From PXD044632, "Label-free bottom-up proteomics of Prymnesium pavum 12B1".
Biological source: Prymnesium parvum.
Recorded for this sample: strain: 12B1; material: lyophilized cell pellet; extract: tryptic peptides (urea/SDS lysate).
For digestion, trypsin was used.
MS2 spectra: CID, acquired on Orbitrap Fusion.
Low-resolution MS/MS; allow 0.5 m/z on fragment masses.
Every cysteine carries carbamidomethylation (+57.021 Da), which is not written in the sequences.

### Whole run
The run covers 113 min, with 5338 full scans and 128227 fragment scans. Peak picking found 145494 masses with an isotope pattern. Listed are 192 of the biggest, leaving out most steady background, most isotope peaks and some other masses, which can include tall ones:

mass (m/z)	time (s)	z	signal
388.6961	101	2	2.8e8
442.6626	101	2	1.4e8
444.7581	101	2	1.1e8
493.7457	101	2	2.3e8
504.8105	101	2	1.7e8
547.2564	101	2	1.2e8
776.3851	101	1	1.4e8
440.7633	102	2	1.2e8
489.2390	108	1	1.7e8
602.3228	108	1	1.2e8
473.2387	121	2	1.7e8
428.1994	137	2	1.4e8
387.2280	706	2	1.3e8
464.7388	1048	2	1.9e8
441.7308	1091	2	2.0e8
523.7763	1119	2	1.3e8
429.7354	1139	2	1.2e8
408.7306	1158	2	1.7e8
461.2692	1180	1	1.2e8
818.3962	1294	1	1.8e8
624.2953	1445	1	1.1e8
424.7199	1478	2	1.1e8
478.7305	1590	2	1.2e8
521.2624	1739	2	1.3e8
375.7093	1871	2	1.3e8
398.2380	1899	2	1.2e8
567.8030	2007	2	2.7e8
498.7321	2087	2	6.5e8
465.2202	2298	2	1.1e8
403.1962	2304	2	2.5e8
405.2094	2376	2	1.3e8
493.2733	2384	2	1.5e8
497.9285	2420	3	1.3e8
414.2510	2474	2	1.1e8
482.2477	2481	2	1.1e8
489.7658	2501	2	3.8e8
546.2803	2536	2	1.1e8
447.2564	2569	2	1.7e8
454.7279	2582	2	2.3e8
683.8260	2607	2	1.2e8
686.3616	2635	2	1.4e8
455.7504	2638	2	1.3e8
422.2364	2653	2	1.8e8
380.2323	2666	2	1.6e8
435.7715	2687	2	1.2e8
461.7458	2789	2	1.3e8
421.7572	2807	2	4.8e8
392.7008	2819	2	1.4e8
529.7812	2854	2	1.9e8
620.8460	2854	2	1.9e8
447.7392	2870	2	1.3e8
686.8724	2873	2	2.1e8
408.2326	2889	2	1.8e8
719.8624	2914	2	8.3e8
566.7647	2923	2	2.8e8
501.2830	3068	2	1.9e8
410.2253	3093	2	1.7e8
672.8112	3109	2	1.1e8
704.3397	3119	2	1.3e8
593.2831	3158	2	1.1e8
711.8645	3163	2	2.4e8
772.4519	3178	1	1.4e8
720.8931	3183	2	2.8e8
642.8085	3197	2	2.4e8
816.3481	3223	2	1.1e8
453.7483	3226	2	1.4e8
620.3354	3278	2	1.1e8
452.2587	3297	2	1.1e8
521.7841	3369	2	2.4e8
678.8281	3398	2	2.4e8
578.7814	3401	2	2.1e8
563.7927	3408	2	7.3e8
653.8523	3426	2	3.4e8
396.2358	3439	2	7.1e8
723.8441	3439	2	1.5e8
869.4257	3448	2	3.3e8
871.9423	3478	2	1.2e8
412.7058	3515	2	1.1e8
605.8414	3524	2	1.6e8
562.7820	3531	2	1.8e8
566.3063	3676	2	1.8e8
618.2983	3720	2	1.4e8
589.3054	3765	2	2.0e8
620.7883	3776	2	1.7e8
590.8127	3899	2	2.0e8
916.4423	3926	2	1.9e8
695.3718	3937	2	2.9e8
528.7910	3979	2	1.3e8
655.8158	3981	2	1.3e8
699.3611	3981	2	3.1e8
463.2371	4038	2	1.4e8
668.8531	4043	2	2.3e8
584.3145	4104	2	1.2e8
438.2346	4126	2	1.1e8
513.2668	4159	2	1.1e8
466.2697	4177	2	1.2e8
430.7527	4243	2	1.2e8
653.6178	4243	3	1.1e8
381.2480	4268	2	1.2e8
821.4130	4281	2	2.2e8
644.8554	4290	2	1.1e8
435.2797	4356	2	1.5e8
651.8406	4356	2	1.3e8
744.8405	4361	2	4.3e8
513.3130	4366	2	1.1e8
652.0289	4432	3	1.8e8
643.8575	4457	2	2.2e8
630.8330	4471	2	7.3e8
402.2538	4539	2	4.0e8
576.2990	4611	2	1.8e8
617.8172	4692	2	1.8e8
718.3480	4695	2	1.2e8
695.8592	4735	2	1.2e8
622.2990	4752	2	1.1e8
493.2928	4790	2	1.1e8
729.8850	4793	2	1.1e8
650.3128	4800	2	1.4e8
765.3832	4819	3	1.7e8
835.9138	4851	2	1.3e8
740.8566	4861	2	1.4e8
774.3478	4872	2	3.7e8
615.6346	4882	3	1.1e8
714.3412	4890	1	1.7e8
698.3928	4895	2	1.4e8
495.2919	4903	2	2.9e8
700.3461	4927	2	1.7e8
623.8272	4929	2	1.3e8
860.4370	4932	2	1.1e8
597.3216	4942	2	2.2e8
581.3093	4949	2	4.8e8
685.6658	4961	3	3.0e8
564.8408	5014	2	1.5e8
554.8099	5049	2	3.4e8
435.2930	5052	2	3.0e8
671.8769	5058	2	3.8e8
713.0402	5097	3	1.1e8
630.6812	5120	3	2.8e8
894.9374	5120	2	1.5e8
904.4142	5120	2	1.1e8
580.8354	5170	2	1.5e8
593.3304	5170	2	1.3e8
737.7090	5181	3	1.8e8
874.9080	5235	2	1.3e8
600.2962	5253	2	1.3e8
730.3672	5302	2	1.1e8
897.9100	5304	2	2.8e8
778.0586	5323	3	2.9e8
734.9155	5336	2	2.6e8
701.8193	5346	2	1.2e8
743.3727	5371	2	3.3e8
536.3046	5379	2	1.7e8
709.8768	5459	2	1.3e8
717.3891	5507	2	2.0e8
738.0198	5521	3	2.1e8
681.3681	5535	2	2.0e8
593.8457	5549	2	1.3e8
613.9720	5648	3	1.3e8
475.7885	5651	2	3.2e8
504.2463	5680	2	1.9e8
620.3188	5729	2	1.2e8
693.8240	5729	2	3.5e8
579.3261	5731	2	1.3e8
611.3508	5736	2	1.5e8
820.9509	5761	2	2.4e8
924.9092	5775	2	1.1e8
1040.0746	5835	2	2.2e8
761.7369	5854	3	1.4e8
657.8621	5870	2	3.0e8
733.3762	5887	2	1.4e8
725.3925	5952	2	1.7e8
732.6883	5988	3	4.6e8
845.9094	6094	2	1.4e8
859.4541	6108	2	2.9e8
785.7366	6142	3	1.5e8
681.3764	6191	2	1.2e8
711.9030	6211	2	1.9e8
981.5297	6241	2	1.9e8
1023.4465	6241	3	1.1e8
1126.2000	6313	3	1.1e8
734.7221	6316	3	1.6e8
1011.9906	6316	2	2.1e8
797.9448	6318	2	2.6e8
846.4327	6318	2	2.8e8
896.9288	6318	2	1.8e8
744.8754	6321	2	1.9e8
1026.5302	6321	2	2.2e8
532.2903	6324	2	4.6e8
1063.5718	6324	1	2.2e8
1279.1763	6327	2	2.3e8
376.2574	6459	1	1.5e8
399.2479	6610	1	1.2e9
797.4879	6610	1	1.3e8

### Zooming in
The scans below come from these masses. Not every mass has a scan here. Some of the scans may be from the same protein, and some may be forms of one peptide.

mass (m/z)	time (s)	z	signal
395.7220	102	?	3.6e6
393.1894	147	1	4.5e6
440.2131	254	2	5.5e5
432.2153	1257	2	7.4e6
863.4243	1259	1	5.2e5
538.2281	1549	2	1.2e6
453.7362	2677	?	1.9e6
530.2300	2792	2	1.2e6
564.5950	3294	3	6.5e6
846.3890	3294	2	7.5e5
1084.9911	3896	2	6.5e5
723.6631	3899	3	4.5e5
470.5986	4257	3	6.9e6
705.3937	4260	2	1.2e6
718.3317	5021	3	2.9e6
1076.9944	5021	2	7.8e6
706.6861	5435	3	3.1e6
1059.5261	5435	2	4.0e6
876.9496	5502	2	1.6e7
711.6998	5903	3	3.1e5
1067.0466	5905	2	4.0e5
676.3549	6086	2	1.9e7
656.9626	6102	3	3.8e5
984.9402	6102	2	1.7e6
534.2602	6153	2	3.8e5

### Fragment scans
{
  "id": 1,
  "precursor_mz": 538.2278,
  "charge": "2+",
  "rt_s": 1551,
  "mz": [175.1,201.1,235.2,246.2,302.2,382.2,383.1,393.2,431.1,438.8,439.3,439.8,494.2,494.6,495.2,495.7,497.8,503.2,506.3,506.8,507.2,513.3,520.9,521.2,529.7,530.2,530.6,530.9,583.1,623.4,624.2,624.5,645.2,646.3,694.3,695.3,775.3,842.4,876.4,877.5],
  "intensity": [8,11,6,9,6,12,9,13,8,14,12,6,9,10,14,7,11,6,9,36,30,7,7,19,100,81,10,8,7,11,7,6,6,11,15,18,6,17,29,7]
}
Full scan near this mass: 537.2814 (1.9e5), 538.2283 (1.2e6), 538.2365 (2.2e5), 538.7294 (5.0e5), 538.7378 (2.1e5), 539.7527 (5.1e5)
Fragment annotation:
ion	m/z
y(1)	175.1
y(2)	246.2
y(3)	393.2
y(4)	494.2
y(5)	623.4
y(6)	694.3
b(2)	235.2
b(3)	382.2
precursor-H2O++	529.7
Match: M[+15.9949]SM[+15.9949]AETFAR
Match confidence: very high, 99%
Other possibilities: nothing close
Source protein: Mitochondrial-processing peptidase subunit beta (AB1Y20_022992, A0AB34JEX8)

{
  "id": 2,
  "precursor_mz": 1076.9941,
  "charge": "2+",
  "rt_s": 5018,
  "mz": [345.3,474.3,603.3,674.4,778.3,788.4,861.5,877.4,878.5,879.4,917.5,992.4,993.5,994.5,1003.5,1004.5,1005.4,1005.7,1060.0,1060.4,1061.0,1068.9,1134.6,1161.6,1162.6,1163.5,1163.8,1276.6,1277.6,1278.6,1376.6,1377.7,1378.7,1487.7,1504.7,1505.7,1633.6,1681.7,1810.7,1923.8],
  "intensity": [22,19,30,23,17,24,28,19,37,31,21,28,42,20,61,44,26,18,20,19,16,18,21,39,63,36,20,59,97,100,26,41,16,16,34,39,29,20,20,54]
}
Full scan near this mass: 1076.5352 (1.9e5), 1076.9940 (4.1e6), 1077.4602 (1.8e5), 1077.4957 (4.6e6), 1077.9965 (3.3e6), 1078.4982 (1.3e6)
Fragment annotation:
ion	m/z
y(3)	345.3
y(4)	474.3
y(5)	603.3
y(6)	674.4
y(7)	788.4
y(9)	1003.5
y(11)	1161.6
y(12)	1276.6
b(6)	778.3
b(7)	877.4
b(8)	992.4
precursor-NH3++	1068.9
y(9) isotope	1004.5
Match: YNMLQQVDGTSQNAEEIGR
Match confidence: very high, 99%
Other possibilities: nothing close
Source protein: Mitochondrial-processing peptidase subunit beta (AB1Y20_022992, A0AB34JEX8)

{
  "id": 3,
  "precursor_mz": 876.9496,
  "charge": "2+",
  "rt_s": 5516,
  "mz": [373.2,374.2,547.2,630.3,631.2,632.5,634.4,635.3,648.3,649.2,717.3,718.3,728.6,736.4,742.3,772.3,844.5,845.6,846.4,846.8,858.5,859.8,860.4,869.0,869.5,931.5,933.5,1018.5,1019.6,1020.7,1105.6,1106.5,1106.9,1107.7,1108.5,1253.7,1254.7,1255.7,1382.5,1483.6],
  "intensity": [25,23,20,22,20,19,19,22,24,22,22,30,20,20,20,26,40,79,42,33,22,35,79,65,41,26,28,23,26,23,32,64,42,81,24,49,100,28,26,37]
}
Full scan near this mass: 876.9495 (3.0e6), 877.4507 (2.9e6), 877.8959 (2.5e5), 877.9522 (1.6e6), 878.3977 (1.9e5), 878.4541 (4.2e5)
Fragment annotation:
ion	m/z
y(5)	547.2
y(6)	634.4
y(8)	844.5
y(9)	931.5
y(10)	1018.5
y(11)	1105.6
b(4)	373.2
b(6)	648.3
b(6)-H2O	630.3
b(7)-H2O	717.3
b(7)-NH3	718.3
Match: SLATQFSSSPLSSELAK
Match confidence: high, 90%
Other possibilities: nothing close
Source protein: Mitochondrial-processing peptidase subunit beta (AB1Y20_022992, A0AB34JEX8)

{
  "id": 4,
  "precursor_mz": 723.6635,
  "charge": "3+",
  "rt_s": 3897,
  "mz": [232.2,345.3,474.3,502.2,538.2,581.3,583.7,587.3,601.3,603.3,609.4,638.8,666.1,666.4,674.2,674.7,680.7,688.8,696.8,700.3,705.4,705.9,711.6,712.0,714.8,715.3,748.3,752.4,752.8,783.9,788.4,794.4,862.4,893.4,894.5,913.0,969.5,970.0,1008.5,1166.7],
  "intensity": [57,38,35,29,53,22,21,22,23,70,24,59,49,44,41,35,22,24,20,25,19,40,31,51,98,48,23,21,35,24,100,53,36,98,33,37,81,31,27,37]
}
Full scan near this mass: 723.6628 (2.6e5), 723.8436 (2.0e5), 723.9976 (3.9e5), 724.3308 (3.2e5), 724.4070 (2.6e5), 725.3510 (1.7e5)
Against scan 2, this peptide measures about 16.00 Da heavier. Shared peaks include that scan's y(3), y(4), y(5), y(6) and y(7). Moved by the same mass: scan 2's b(6) to 794.4, b(7) to 893.4, b(8) to 1008.5.
Fragment annotation:
ion	m/z
y(2)	232.2
y(3)	345.3
y(4)	474.3
y(5)	603.3
y(6)	674.2
y(7)	788.4
y(9)++	502.2
y(11)++	581.3
y(12)++	638.8
y(14)++	752.8
b(4)	538.2
b(5)	666.4
b(6)	794.4
b(7)	893.4
b(8)	1008.5
b(10)	1166.7
b(10)++	583.7
b(13)++	748.3
b(14)++	783.9
b(16)++	913.0
b(17)++	969.5
b(7) isotope	894.5
Match: YNM[+15.9949]LQQVDGTSQNAEEIGR
Match confidence: very high, 99%
Other possibilities: nothing close
Source protein: Mitochondrial-processing peptidase subunit beta (AB1Y20_022992, A0AB34JEX8)

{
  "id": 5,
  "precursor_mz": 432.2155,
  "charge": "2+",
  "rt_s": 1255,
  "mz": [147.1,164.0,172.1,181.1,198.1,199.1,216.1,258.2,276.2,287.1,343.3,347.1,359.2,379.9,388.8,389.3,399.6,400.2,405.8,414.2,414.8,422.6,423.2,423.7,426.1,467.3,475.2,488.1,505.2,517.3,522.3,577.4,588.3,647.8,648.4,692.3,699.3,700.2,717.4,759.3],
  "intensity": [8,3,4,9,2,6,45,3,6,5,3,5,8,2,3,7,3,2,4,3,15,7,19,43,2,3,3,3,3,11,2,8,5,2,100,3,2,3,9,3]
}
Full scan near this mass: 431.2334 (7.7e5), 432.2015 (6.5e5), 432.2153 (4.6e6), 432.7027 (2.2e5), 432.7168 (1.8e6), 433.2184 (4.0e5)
Fragment annotation:
ion	m/z
y(1)	147.1
y(2)	276.2
y(3)	389.3
y(4)	517.3
y(5)	648.4
y(6)++	388.8
b(2)	216.1
b(3)	347.1
b(4)	475.2
b(5)	588.3
b(6)	717.4
y(2)-H2O	258.2
y(6)-NH3	759.3
b(2)-H2O	198.1
b(2)-NH3	199.1
b(6)-H2O	699.3
b(6)-NH3	700.2
precursor-H2O++	423.7
Match: SQMQLEK
Match confidence: very high, 99%
Other possibilities: nothing close
Source protein: Mitochondrial-processing peptidase subunit beta (AB1Y20_022992, A0AB34JEX8)

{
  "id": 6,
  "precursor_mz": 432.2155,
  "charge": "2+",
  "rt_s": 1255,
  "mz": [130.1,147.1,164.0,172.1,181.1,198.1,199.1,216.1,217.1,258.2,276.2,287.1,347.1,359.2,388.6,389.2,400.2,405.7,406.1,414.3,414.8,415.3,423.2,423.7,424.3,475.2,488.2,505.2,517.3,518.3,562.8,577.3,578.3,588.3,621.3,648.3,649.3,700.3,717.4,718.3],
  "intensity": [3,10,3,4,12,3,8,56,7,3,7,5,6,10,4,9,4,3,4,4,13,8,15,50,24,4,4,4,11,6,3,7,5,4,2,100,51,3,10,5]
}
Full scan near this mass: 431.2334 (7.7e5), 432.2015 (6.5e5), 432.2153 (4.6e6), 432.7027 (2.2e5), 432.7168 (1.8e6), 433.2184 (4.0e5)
The same precursor as scan 5 and at about the same time. The peaks in common include that scan's b(4), b(5), b(6), y(1), y(2), y(3), y(4) and y(5).
Fragment annotation:
ion	m/z
y(1)	147.1
y(2)	276.2
y(3)	389.2
y(4)	517.3
y(5)	648.3
b(2)	216.1
b(3)	347.1
b(4)	475.2
b(5)	588.3
b(6)	717.4
y(1)-NH3	130.1
y(2)-H2O	258.2
b(2)-H2O	198.1
b(2)-NH3	199.1
b(6)-NH3	700.3
precursor-H2O++	423.2
y(5) isotope	649.3
b(6) isotope	718.3
Match: SQMQLEK
Match confidence: very high, 99%
Other possibilities: nothing close
Source protein: Mitochondrial-processing peptidase subunit beta (AB1Y20_022992, A0AB34JEX8)

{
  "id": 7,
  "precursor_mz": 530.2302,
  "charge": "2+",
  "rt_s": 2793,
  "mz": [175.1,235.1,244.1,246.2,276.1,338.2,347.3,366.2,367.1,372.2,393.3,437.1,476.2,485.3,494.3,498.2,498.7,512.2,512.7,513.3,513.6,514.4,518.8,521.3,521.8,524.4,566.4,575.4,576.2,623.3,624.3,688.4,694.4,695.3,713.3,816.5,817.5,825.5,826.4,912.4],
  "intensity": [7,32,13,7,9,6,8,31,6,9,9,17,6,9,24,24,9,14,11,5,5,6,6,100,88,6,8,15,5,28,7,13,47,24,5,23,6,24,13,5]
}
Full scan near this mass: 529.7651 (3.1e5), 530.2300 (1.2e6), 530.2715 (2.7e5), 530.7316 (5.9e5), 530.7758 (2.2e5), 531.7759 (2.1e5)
Against scan 1, the neutral mass is about 16.00 Da lighter. Shared peaks include that scan's b(2), y(1), y(2), y(3), y(4), y(5) and y(6). Shifted by that mass: scan 1's b(3) to 366.2.
Fragment annotation:
ion	m/z
y(1)	175.1
y(2)	246.2
y(3)	393.3
y(4)	494.3
y(5)	623.3
y(6)	694.4
y(7)	825.5
y(8)	912.4
b(2)	235.1
b(3)	366.2
b(4)	437.1
b(5)	566.4
a(3)	338.2
precursor-H2O++	521.3
b(3) isotope	367.1
y(5) isotope	624.3
y(6) isotope	695.3
y(7) isotope	826.4
Match: M[+15.9949]SMAETFAR
Match confidence: very high, 99%
Other possibilities: nothing close
Source protein: Mitochondrial-processing peptidase subunit beta (AB1Y20_022992, A0AB34JEX8)

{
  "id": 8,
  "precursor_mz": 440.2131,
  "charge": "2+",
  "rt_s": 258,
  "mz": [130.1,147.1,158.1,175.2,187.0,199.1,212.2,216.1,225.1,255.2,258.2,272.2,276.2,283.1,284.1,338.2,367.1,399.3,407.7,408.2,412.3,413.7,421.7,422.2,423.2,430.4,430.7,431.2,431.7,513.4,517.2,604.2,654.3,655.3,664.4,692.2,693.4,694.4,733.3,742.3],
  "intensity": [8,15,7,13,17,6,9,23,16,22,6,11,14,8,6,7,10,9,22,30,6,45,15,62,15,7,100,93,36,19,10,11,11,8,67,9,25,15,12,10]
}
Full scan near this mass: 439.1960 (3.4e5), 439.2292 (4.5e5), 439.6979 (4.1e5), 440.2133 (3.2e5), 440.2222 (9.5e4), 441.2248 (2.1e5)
Against scan 5, this peptide measures about 16.00 Da heavier. The peaks in common include that scan's b(2), y(1), y(2) and y(4). Moved by the same mass: scan 5's b(5) to 604.2, b(6) to 733.3, y(5) to 664.4.
Fragment annotation:
ion	m/z
y(1)	147.1
y(2)	276.2
y(4)	517.2
y(5)	664.4
b(2)	216.1
b(5)	604.2
b(6)	733.3
y(1)-NH3	130.1
y(2)-H2O	258.2
b(2)-NH3	199.1
precursor-H2O++	431.2
Match: SQM[+15.9949]QLEK
Match confidence: high, 95%
Other possibilities: nothing close
Source protein: Mitochondrial-processing peptidase subunit beta (AB1Y20_022992, A0AB34JEX8)

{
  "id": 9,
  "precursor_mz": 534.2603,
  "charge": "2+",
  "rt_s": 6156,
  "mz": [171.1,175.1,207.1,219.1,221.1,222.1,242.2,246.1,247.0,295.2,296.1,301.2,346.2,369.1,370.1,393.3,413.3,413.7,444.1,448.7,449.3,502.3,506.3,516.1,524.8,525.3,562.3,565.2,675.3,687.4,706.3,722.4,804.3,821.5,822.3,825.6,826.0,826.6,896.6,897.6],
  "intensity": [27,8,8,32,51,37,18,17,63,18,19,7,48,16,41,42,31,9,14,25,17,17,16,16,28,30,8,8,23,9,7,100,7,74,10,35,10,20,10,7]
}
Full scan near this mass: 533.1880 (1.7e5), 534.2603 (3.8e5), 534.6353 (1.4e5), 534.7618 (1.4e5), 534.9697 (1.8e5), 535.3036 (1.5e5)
Fragment annotation:
ion	m/z
y(1)	175.1
y(2)	246.1
y(3)	393.3
y(4)	506.3
y(6)	722.4
y(7)	821.5
b(2)	247.0
b(3)	346.2
b(5)	562.3
b(6)	675.3
b(7)-H2O	804.3
a(2)	219.1
precursor-H2O++	525.3
y(7) isotope	822.3
Match: DMVSELFAR
Match confidence: very high, 99%
Other possibilities: nothing close
Source protein: Mitochondrial-processing peptidase subunit beta (AB1Y20_022992, A0AB34JEX8)

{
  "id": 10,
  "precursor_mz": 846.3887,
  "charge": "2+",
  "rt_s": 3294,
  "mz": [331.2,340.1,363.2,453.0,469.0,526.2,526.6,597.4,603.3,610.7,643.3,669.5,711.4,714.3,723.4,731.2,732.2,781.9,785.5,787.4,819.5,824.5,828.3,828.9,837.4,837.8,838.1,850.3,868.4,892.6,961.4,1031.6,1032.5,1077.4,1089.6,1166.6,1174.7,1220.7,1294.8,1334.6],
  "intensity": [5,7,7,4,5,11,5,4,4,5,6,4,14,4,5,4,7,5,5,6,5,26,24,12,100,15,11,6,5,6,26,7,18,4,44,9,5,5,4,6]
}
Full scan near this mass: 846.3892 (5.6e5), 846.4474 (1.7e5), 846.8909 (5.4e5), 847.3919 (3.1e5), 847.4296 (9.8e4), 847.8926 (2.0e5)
Fragment annotation:
ion	m/z
y(3)	363.2
y(4)	526.2
y(5)	597.4
y(6)	711.4
y(7)	824.5
y(8)	961.4
y(9)	1032.5
y(10)	1089.6
y(11)	1220.7
y(11)++	610.7
y(12)	1334.6
y(14)++	781.9
b(5)	603.3
b(7)	731.2
b(8)	868.4
b(11)	1166.6
y(13)-H2O++	723.4
b(3)-H2O	340.1
b(6)-NH3	643.3
b(7)-NH3	714.3
b(8)-H2O	850.3
b(10)-H2O	1077.4
precursor-H2O++	837.4
Match: EVENMGAHLNAYTSR
Match confidence: very high, 99%
Other possibilities: nothing close
Source protein: Mitochondrial-processing peptidase subunit beta (AB1Y20_022992, A0AB34JEX8)

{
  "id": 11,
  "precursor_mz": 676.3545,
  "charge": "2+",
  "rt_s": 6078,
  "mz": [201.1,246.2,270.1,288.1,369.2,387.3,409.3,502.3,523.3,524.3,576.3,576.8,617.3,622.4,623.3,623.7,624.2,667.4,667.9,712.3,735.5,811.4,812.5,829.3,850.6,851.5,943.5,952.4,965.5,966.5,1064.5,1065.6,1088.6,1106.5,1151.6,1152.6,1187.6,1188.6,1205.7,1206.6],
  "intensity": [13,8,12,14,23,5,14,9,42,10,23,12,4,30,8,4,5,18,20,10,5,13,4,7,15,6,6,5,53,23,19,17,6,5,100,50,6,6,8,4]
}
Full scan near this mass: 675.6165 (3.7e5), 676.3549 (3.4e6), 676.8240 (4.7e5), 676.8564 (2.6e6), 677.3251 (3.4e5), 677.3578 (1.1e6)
Fragment annotation:
ion	m/z
y(2)	246.2
y(3)	409.3
y(4)	523.3
y(5)	622.4
y(6)	735.5
y(7)	850.6
y(8)	965.5
y(9)	1064.5
y(10)	1151.6
y(10)++	576.3
b(2)	201.1
b(3)	288.1
b(4)	387.3
b(5)	502.3
b(6)	617.3
b(8)	829.3
b(9)	943.5
b(10)	1106.5
b(11)	1205.7
b(3)-H2O	270.1
b(4)-H2O	369.2
b(7)-H2O	712.3
b(8)-H2O	811.4
b(10)-H2O	1088.6
b(11)-H2O	1187.6
precursor-H2O++	667.4
y(4) isotope	524.3
y(5) isotope	623.3
b(8)-H2O isotope	812.5
y(7) isotope	851.5
y(8) isotope	966.5
y(10) isotope	1152.6
b(11) isotope	1206.6
Match: SISVDDIVNYVK
Match confidence: very high, 99%
Other possibilities: nothing close
Source protein: Mitochondrial-processing peptidase subunit beta (AB1Y20_022992, A0AB34JEX8)

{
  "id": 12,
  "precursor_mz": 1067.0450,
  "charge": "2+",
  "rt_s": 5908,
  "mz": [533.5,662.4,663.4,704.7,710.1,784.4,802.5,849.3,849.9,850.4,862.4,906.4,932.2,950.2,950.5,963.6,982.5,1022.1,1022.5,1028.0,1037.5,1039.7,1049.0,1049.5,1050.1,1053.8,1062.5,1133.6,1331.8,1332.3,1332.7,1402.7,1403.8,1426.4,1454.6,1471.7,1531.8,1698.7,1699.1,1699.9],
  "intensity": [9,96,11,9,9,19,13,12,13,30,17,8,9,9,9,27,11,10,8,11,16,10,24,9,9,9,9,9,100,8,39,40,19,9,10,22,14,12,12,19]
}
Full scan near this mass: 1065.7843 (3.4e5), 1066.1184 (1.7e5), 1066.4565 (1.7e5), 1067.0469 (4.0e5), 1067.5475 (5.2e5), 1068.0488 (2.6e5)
Fragment annotation:
ion	m/z
y(5)	662.4
y(7)	862.4
y(8)	963.6
y(9)	1062.5
y(10)	1133.6
y(12)	1331.8
y(13)	1402.7
y(16)	1699.1
y(16)++	850.4
y(18)++	950.2
b(8)	802.5
b(15)	1471.7
b(8)-H2O	784.4
b(10)-H2O	982.5
y(5) isotope	663.4
y(13) isotope	1403.8
Match: FSSLPAQAPTAVTSLPNEFR
Match confidence: very high, 99%
Other possibilities: nothing close
Source protein: Mitochondrial-processing peptidase subunit beta (AB1Y20_022992, A0AB34JEX8)

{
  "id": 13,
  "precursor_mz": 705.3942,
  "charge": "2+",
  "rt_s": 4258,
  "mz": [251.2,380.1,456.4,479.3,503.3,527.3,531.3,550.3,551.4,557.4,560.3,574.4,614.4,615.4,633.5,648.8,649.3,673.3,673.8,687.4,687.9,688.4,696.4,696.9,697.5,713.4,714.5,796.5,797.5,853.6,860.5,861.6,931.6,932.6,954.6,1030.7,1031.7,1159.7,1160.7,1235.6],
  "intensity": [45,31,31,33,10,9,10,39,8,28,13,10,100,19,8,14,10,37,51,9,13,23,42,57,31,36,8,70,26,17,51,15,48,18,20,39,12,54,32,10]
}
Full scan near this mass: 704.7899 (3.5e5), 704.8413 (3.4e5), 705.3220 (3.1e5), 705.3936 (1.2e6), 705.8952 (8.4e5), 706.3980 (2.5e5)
Fragment annotation:
ion	m/z
y(4)	456.4
y(5)	557.4
y(6)	614.4
y(7)	713.4
y(8)	860.5
y(9)	931.6
y(10)	1030.7
y(11)	1159.7
y(12)++	648.8
b(2)	251.2
b(3)	380.1
b(4)	479.3
b(5)	550.3
b(7)	796.5
b(8)	853.6
b(9)	954.6
b(12)	1235.6
precursor-H2O++	696.4
b(5) isotope	551.4
y(6) isotope	615.4
y(7) isotope	714.5
b(7) isotope	797.5
y(8) isotope	861.6
y(9) isotope	932.6
y(10) isotope	1031.7
y(11) isotope	1160.7
Match: LHEVAFVGTPLAR
Match confidence: very high, 99%
Other possibilities: nothing close
Source protein: Mitochondrial-processing peptidase subunit beta (AB1Y20_022992, A0AB34JEX8)

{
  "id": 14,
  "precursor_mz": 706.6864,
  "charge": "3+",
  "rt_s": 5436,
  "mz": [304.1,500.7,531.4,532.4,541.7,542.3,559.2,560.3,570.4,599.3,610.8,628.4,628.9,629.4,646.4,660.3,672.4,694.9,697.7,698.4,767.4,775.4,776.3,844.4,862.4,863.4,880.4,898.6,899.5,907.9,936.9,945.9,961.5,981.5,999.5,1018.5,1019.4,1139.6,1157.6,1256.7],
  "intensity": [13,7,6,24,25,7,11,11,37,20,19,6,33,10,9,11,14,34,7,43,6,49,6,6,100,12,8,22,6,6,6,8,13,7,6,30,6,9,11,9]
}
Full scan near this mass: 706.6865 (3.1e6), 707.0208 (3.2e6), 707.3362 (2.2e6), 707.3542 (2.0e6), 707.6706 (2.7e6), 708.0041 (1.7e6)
Fragment annotation:
ion	m/z
y(2)	304.1
y(4)	532.4
y(5)	660.3
y(6)	775.4
y(7)	862.4
y(8)	961.5
y(9)	1018.5
y(10)++	560.3
y(11)++	610.8
y(17)++	945.9
b(5)	599.3
b(6)	698.4
b(8)	898.6
b(9)	999.5
b(11)	1157.6
b(12)	1256.7
b(12)++	628.9
b(13)++	672.4
b(17)++	907.9
y(7)-H2O	844.4
b(7)-H2O	767.4
b(8)-H2O	880.4
b(9)-H2O	981.5
b(11)-H2O	1139.6
b(11)-H2O++	570.4
y(6) isotope	776.3
y(7) isotope	863.4
b(8) isotope	899.5
y(9) isotope	1019.4
Match: VQEEIVSLTTGVSDQDLER
Match confidence: very high, 99%
Other possibilities: nothing close
Source protein: Mitochondrial-processing peptidase subunit beta (AB1Y20_022992, A0AB34JEX8)

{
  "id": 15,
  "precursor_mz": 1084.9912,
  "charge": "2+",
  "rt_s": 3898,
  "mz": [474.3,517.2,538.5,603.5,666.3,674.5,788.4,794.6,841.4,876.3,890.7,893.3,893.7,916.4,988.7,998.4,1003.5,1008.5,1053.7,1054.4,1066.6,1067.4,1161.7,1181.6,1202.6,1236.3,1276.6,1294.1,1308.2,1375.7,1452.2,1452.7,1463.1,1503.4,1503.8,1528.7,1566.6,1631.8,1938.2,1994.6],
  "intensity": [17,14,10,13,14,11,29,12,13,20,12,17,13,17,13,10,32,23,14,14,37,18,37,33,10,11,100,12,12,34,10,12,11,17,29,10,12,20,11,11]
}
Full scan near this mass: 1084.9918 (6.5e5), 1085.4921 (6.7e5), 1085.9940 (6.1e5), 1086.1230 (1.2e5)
Same neutral mass as scan 4, at another charge and at about the same time. Shared peaks include that scan's b(5), b(6), b(7), b(8), y(4), y(5), y(6) and y(7).
Fragment annotation:
ion	m/z
y(4)	474.3
y(5)	603.5
y(6)	674.5
y(7)	788.4
y(8)	916.4
y(9)	1003.5
y(11)	1161.7
y(12)	1276.6
y(13)	1375.7
y(14)	1503.8
y(15)	1631.8
b(4)	538.5
b(5)	666.3
b(6)	794.6
b(7)	893.3
b(8)	1008.5
b(14)	1566.6
b(7)-NH3	876.3
Match: YNM[+15.9949]LQQVDGTSQNAEEIGR
Match confidence: very high, 99%
Other possibilities: nothing close
Source protein: Mitochondrial-processing peptidase subunit beta (AB1Y20_022992, A0AB34JEX8)

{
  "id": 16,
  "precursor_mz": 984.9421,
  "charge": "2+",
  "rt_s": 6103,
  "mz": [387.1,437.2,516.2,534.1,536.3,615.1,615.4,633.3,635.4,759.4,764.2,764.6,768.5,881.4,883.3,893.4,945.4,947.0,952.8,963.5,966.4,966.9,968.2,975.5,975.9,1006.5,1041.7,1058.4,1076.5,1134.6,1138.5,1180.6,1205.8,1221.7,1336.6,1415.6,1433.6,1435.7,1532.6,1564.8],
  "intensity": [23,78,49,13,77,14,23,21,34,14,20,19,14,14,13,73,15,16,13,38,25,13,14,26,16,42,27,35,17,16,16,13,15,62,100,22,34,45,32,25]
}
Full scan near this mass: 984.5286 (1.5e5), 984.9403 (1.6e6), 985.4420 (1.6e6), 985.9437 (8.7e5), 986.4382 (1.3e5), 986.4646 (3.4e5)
Fragment annotation:
ion	m/z
y(3)	437.2
y(4)	536.3
y(5)	635.4
y(7)	893.4
y(8)	1006.5
y(9)	1134.6
y(10)	1221.7
y(11)	1336.6
y(12)	1435.7
y(13)	1564.8
b(4)	534.1
b(5)	633.3
b(8)	963.5
b(9)	1076.5
b(12)	1433.6
b(13)	1532.6
b(3)-H2O	387.1
b(4)-H2O	516.2
b(8)-H2O	945.4
b(9)-H2O	1058.4
b(12)-H2O	1415.6
precursor-H2O++	975.9
Match: EM[+15.9949]QEVDSQIEEVVFDR
Match confidence: very high, 99%
Other possibilities: nothing close
Source protein: Mitochondrial-processing peptidase subunit beta (AB1Y20_022992, A0AB34JEX8)

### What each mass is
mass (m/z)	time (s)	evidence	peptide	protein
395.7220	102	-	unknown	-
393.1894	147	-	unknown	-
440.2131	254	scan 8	SQM[+15.9949]QLEK	Mitochondrial-processing peptidase subunit beta (A0AB34JEX8)
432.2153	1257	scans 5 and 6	SQMQLEK	Mitochondrial-processing peptidase subunit beta (A0AB34JEX8)
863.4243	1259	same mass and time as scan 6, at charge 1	SQMQLEK	Mitochondrial-processing peptidase subunit beta (A0AB34JEX8)
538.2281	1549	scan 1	M[+15.9949]SM[+15.9949]AETFAR	Mitochondrial-processing peptidase subunit beta (A0AB34JEX8)
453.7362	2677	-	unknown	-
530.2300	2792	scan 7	M[+15.9949]SMAETFAR	Mitochondrial-processing peptidase subunit beta (A0AB34JEX8)
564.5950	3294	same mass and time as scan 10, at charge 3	EVENMGAHLNAYTSR	Mitochondrial-processing peptidase subunit beta (A0AB34JEX8)
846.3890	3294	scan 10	EVENMGAHLNAYTSR	Mitochondrial-processing peptidase subunit beta (A0AB34JEX8)
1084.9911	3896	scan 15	YNM[+15.9949]LQQVDGTSQNAEEIGR	Mitochondrial-processing peptidase subunit beta (A0AB34JEX8)
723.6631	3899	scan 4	YNM[+15.9949]LQQVDGTSQNAEEIGR	Mitochondrial-processing peptidase subunit beta (A0AB34JEX8)
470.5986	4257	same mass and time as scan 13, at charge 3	LHEVAFVGTPLAR	Mitochondrial-processing peptidase subunit beta (A0AB34JEX8)
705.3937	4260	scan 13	LHEVAFVGTPLAR	Mitochondrial-processing peptidase subunit beta (A0AB34JEX8)
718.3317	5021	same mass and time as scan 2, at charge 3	YNMLQQVDGTSQNAEEIGR	Mitochondrial-processing peptidase subunit beta (A0AB34JEX8)
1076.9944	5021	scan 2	YNMLQQVDGTSQNAEEIGR	Mitochondrial-processing peptidase subunit beta (A0AB34JEX8)
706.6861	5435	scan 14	VQEEIVSLTTGVSDQDLER	Mitochondrial-processing peptidase subunit beta (A0AB34JEX8)
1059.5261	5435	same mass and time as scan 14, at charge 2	VQEEIVSLTTGVSDQDLER	Mitochondrial-processing peptidase subunit beta (A0AB34JEX8)
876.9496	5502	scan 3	SLATQFSSSPLSSELAK	Mitochondrial-processing peptidase subunit beta (A0AB34JEX8)
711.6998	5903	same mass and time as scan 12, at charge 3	FSSLPAQAPTAVTSLPNEFR	Mitochondrial-processing peptidase subunit beta (A0AB34JEX8)
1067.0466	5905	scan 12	FSSLPAQAPTAVTSLPNEFR	Mitochondrial-processing peptidase subunit beta (A0AB34JEX8)
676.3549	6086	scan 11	SISVDDIVNYVK	Mitochondrial-processing peptidase subunit beta (A0AB34JEX8)
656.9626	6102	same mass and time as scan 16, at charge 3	EM[+15.9949]QEVDSQIEEVVFDR	Mitochondrial-processing peptidase subunit beta (A0AB34JEX8)
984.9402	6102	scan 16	EM[+15.9949]QEVDSQIEEVVFDR	Mitochondrial-processing peptidase subunit beta (A0AB34JEX8)
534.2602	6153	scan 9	DMVSELFAR	Mitochondrial-processing peptidase subunit beta (A0AB34JEX8)

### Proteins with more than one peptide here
- Scans 1, 2, 3, 4, 5, 6, 7, 8, 9, 10, 11, 12, 13, 14, 15 and 16: 11 peptides of Mitochondrial-processing peptidase subunit beta (AB1Y20_022992, A0AB34JEX8). These scans cover residues 17-36, 83-104, 149-177, 188-199, 296-312, 344-371, 378-396 and 405-413 of its 462 residues.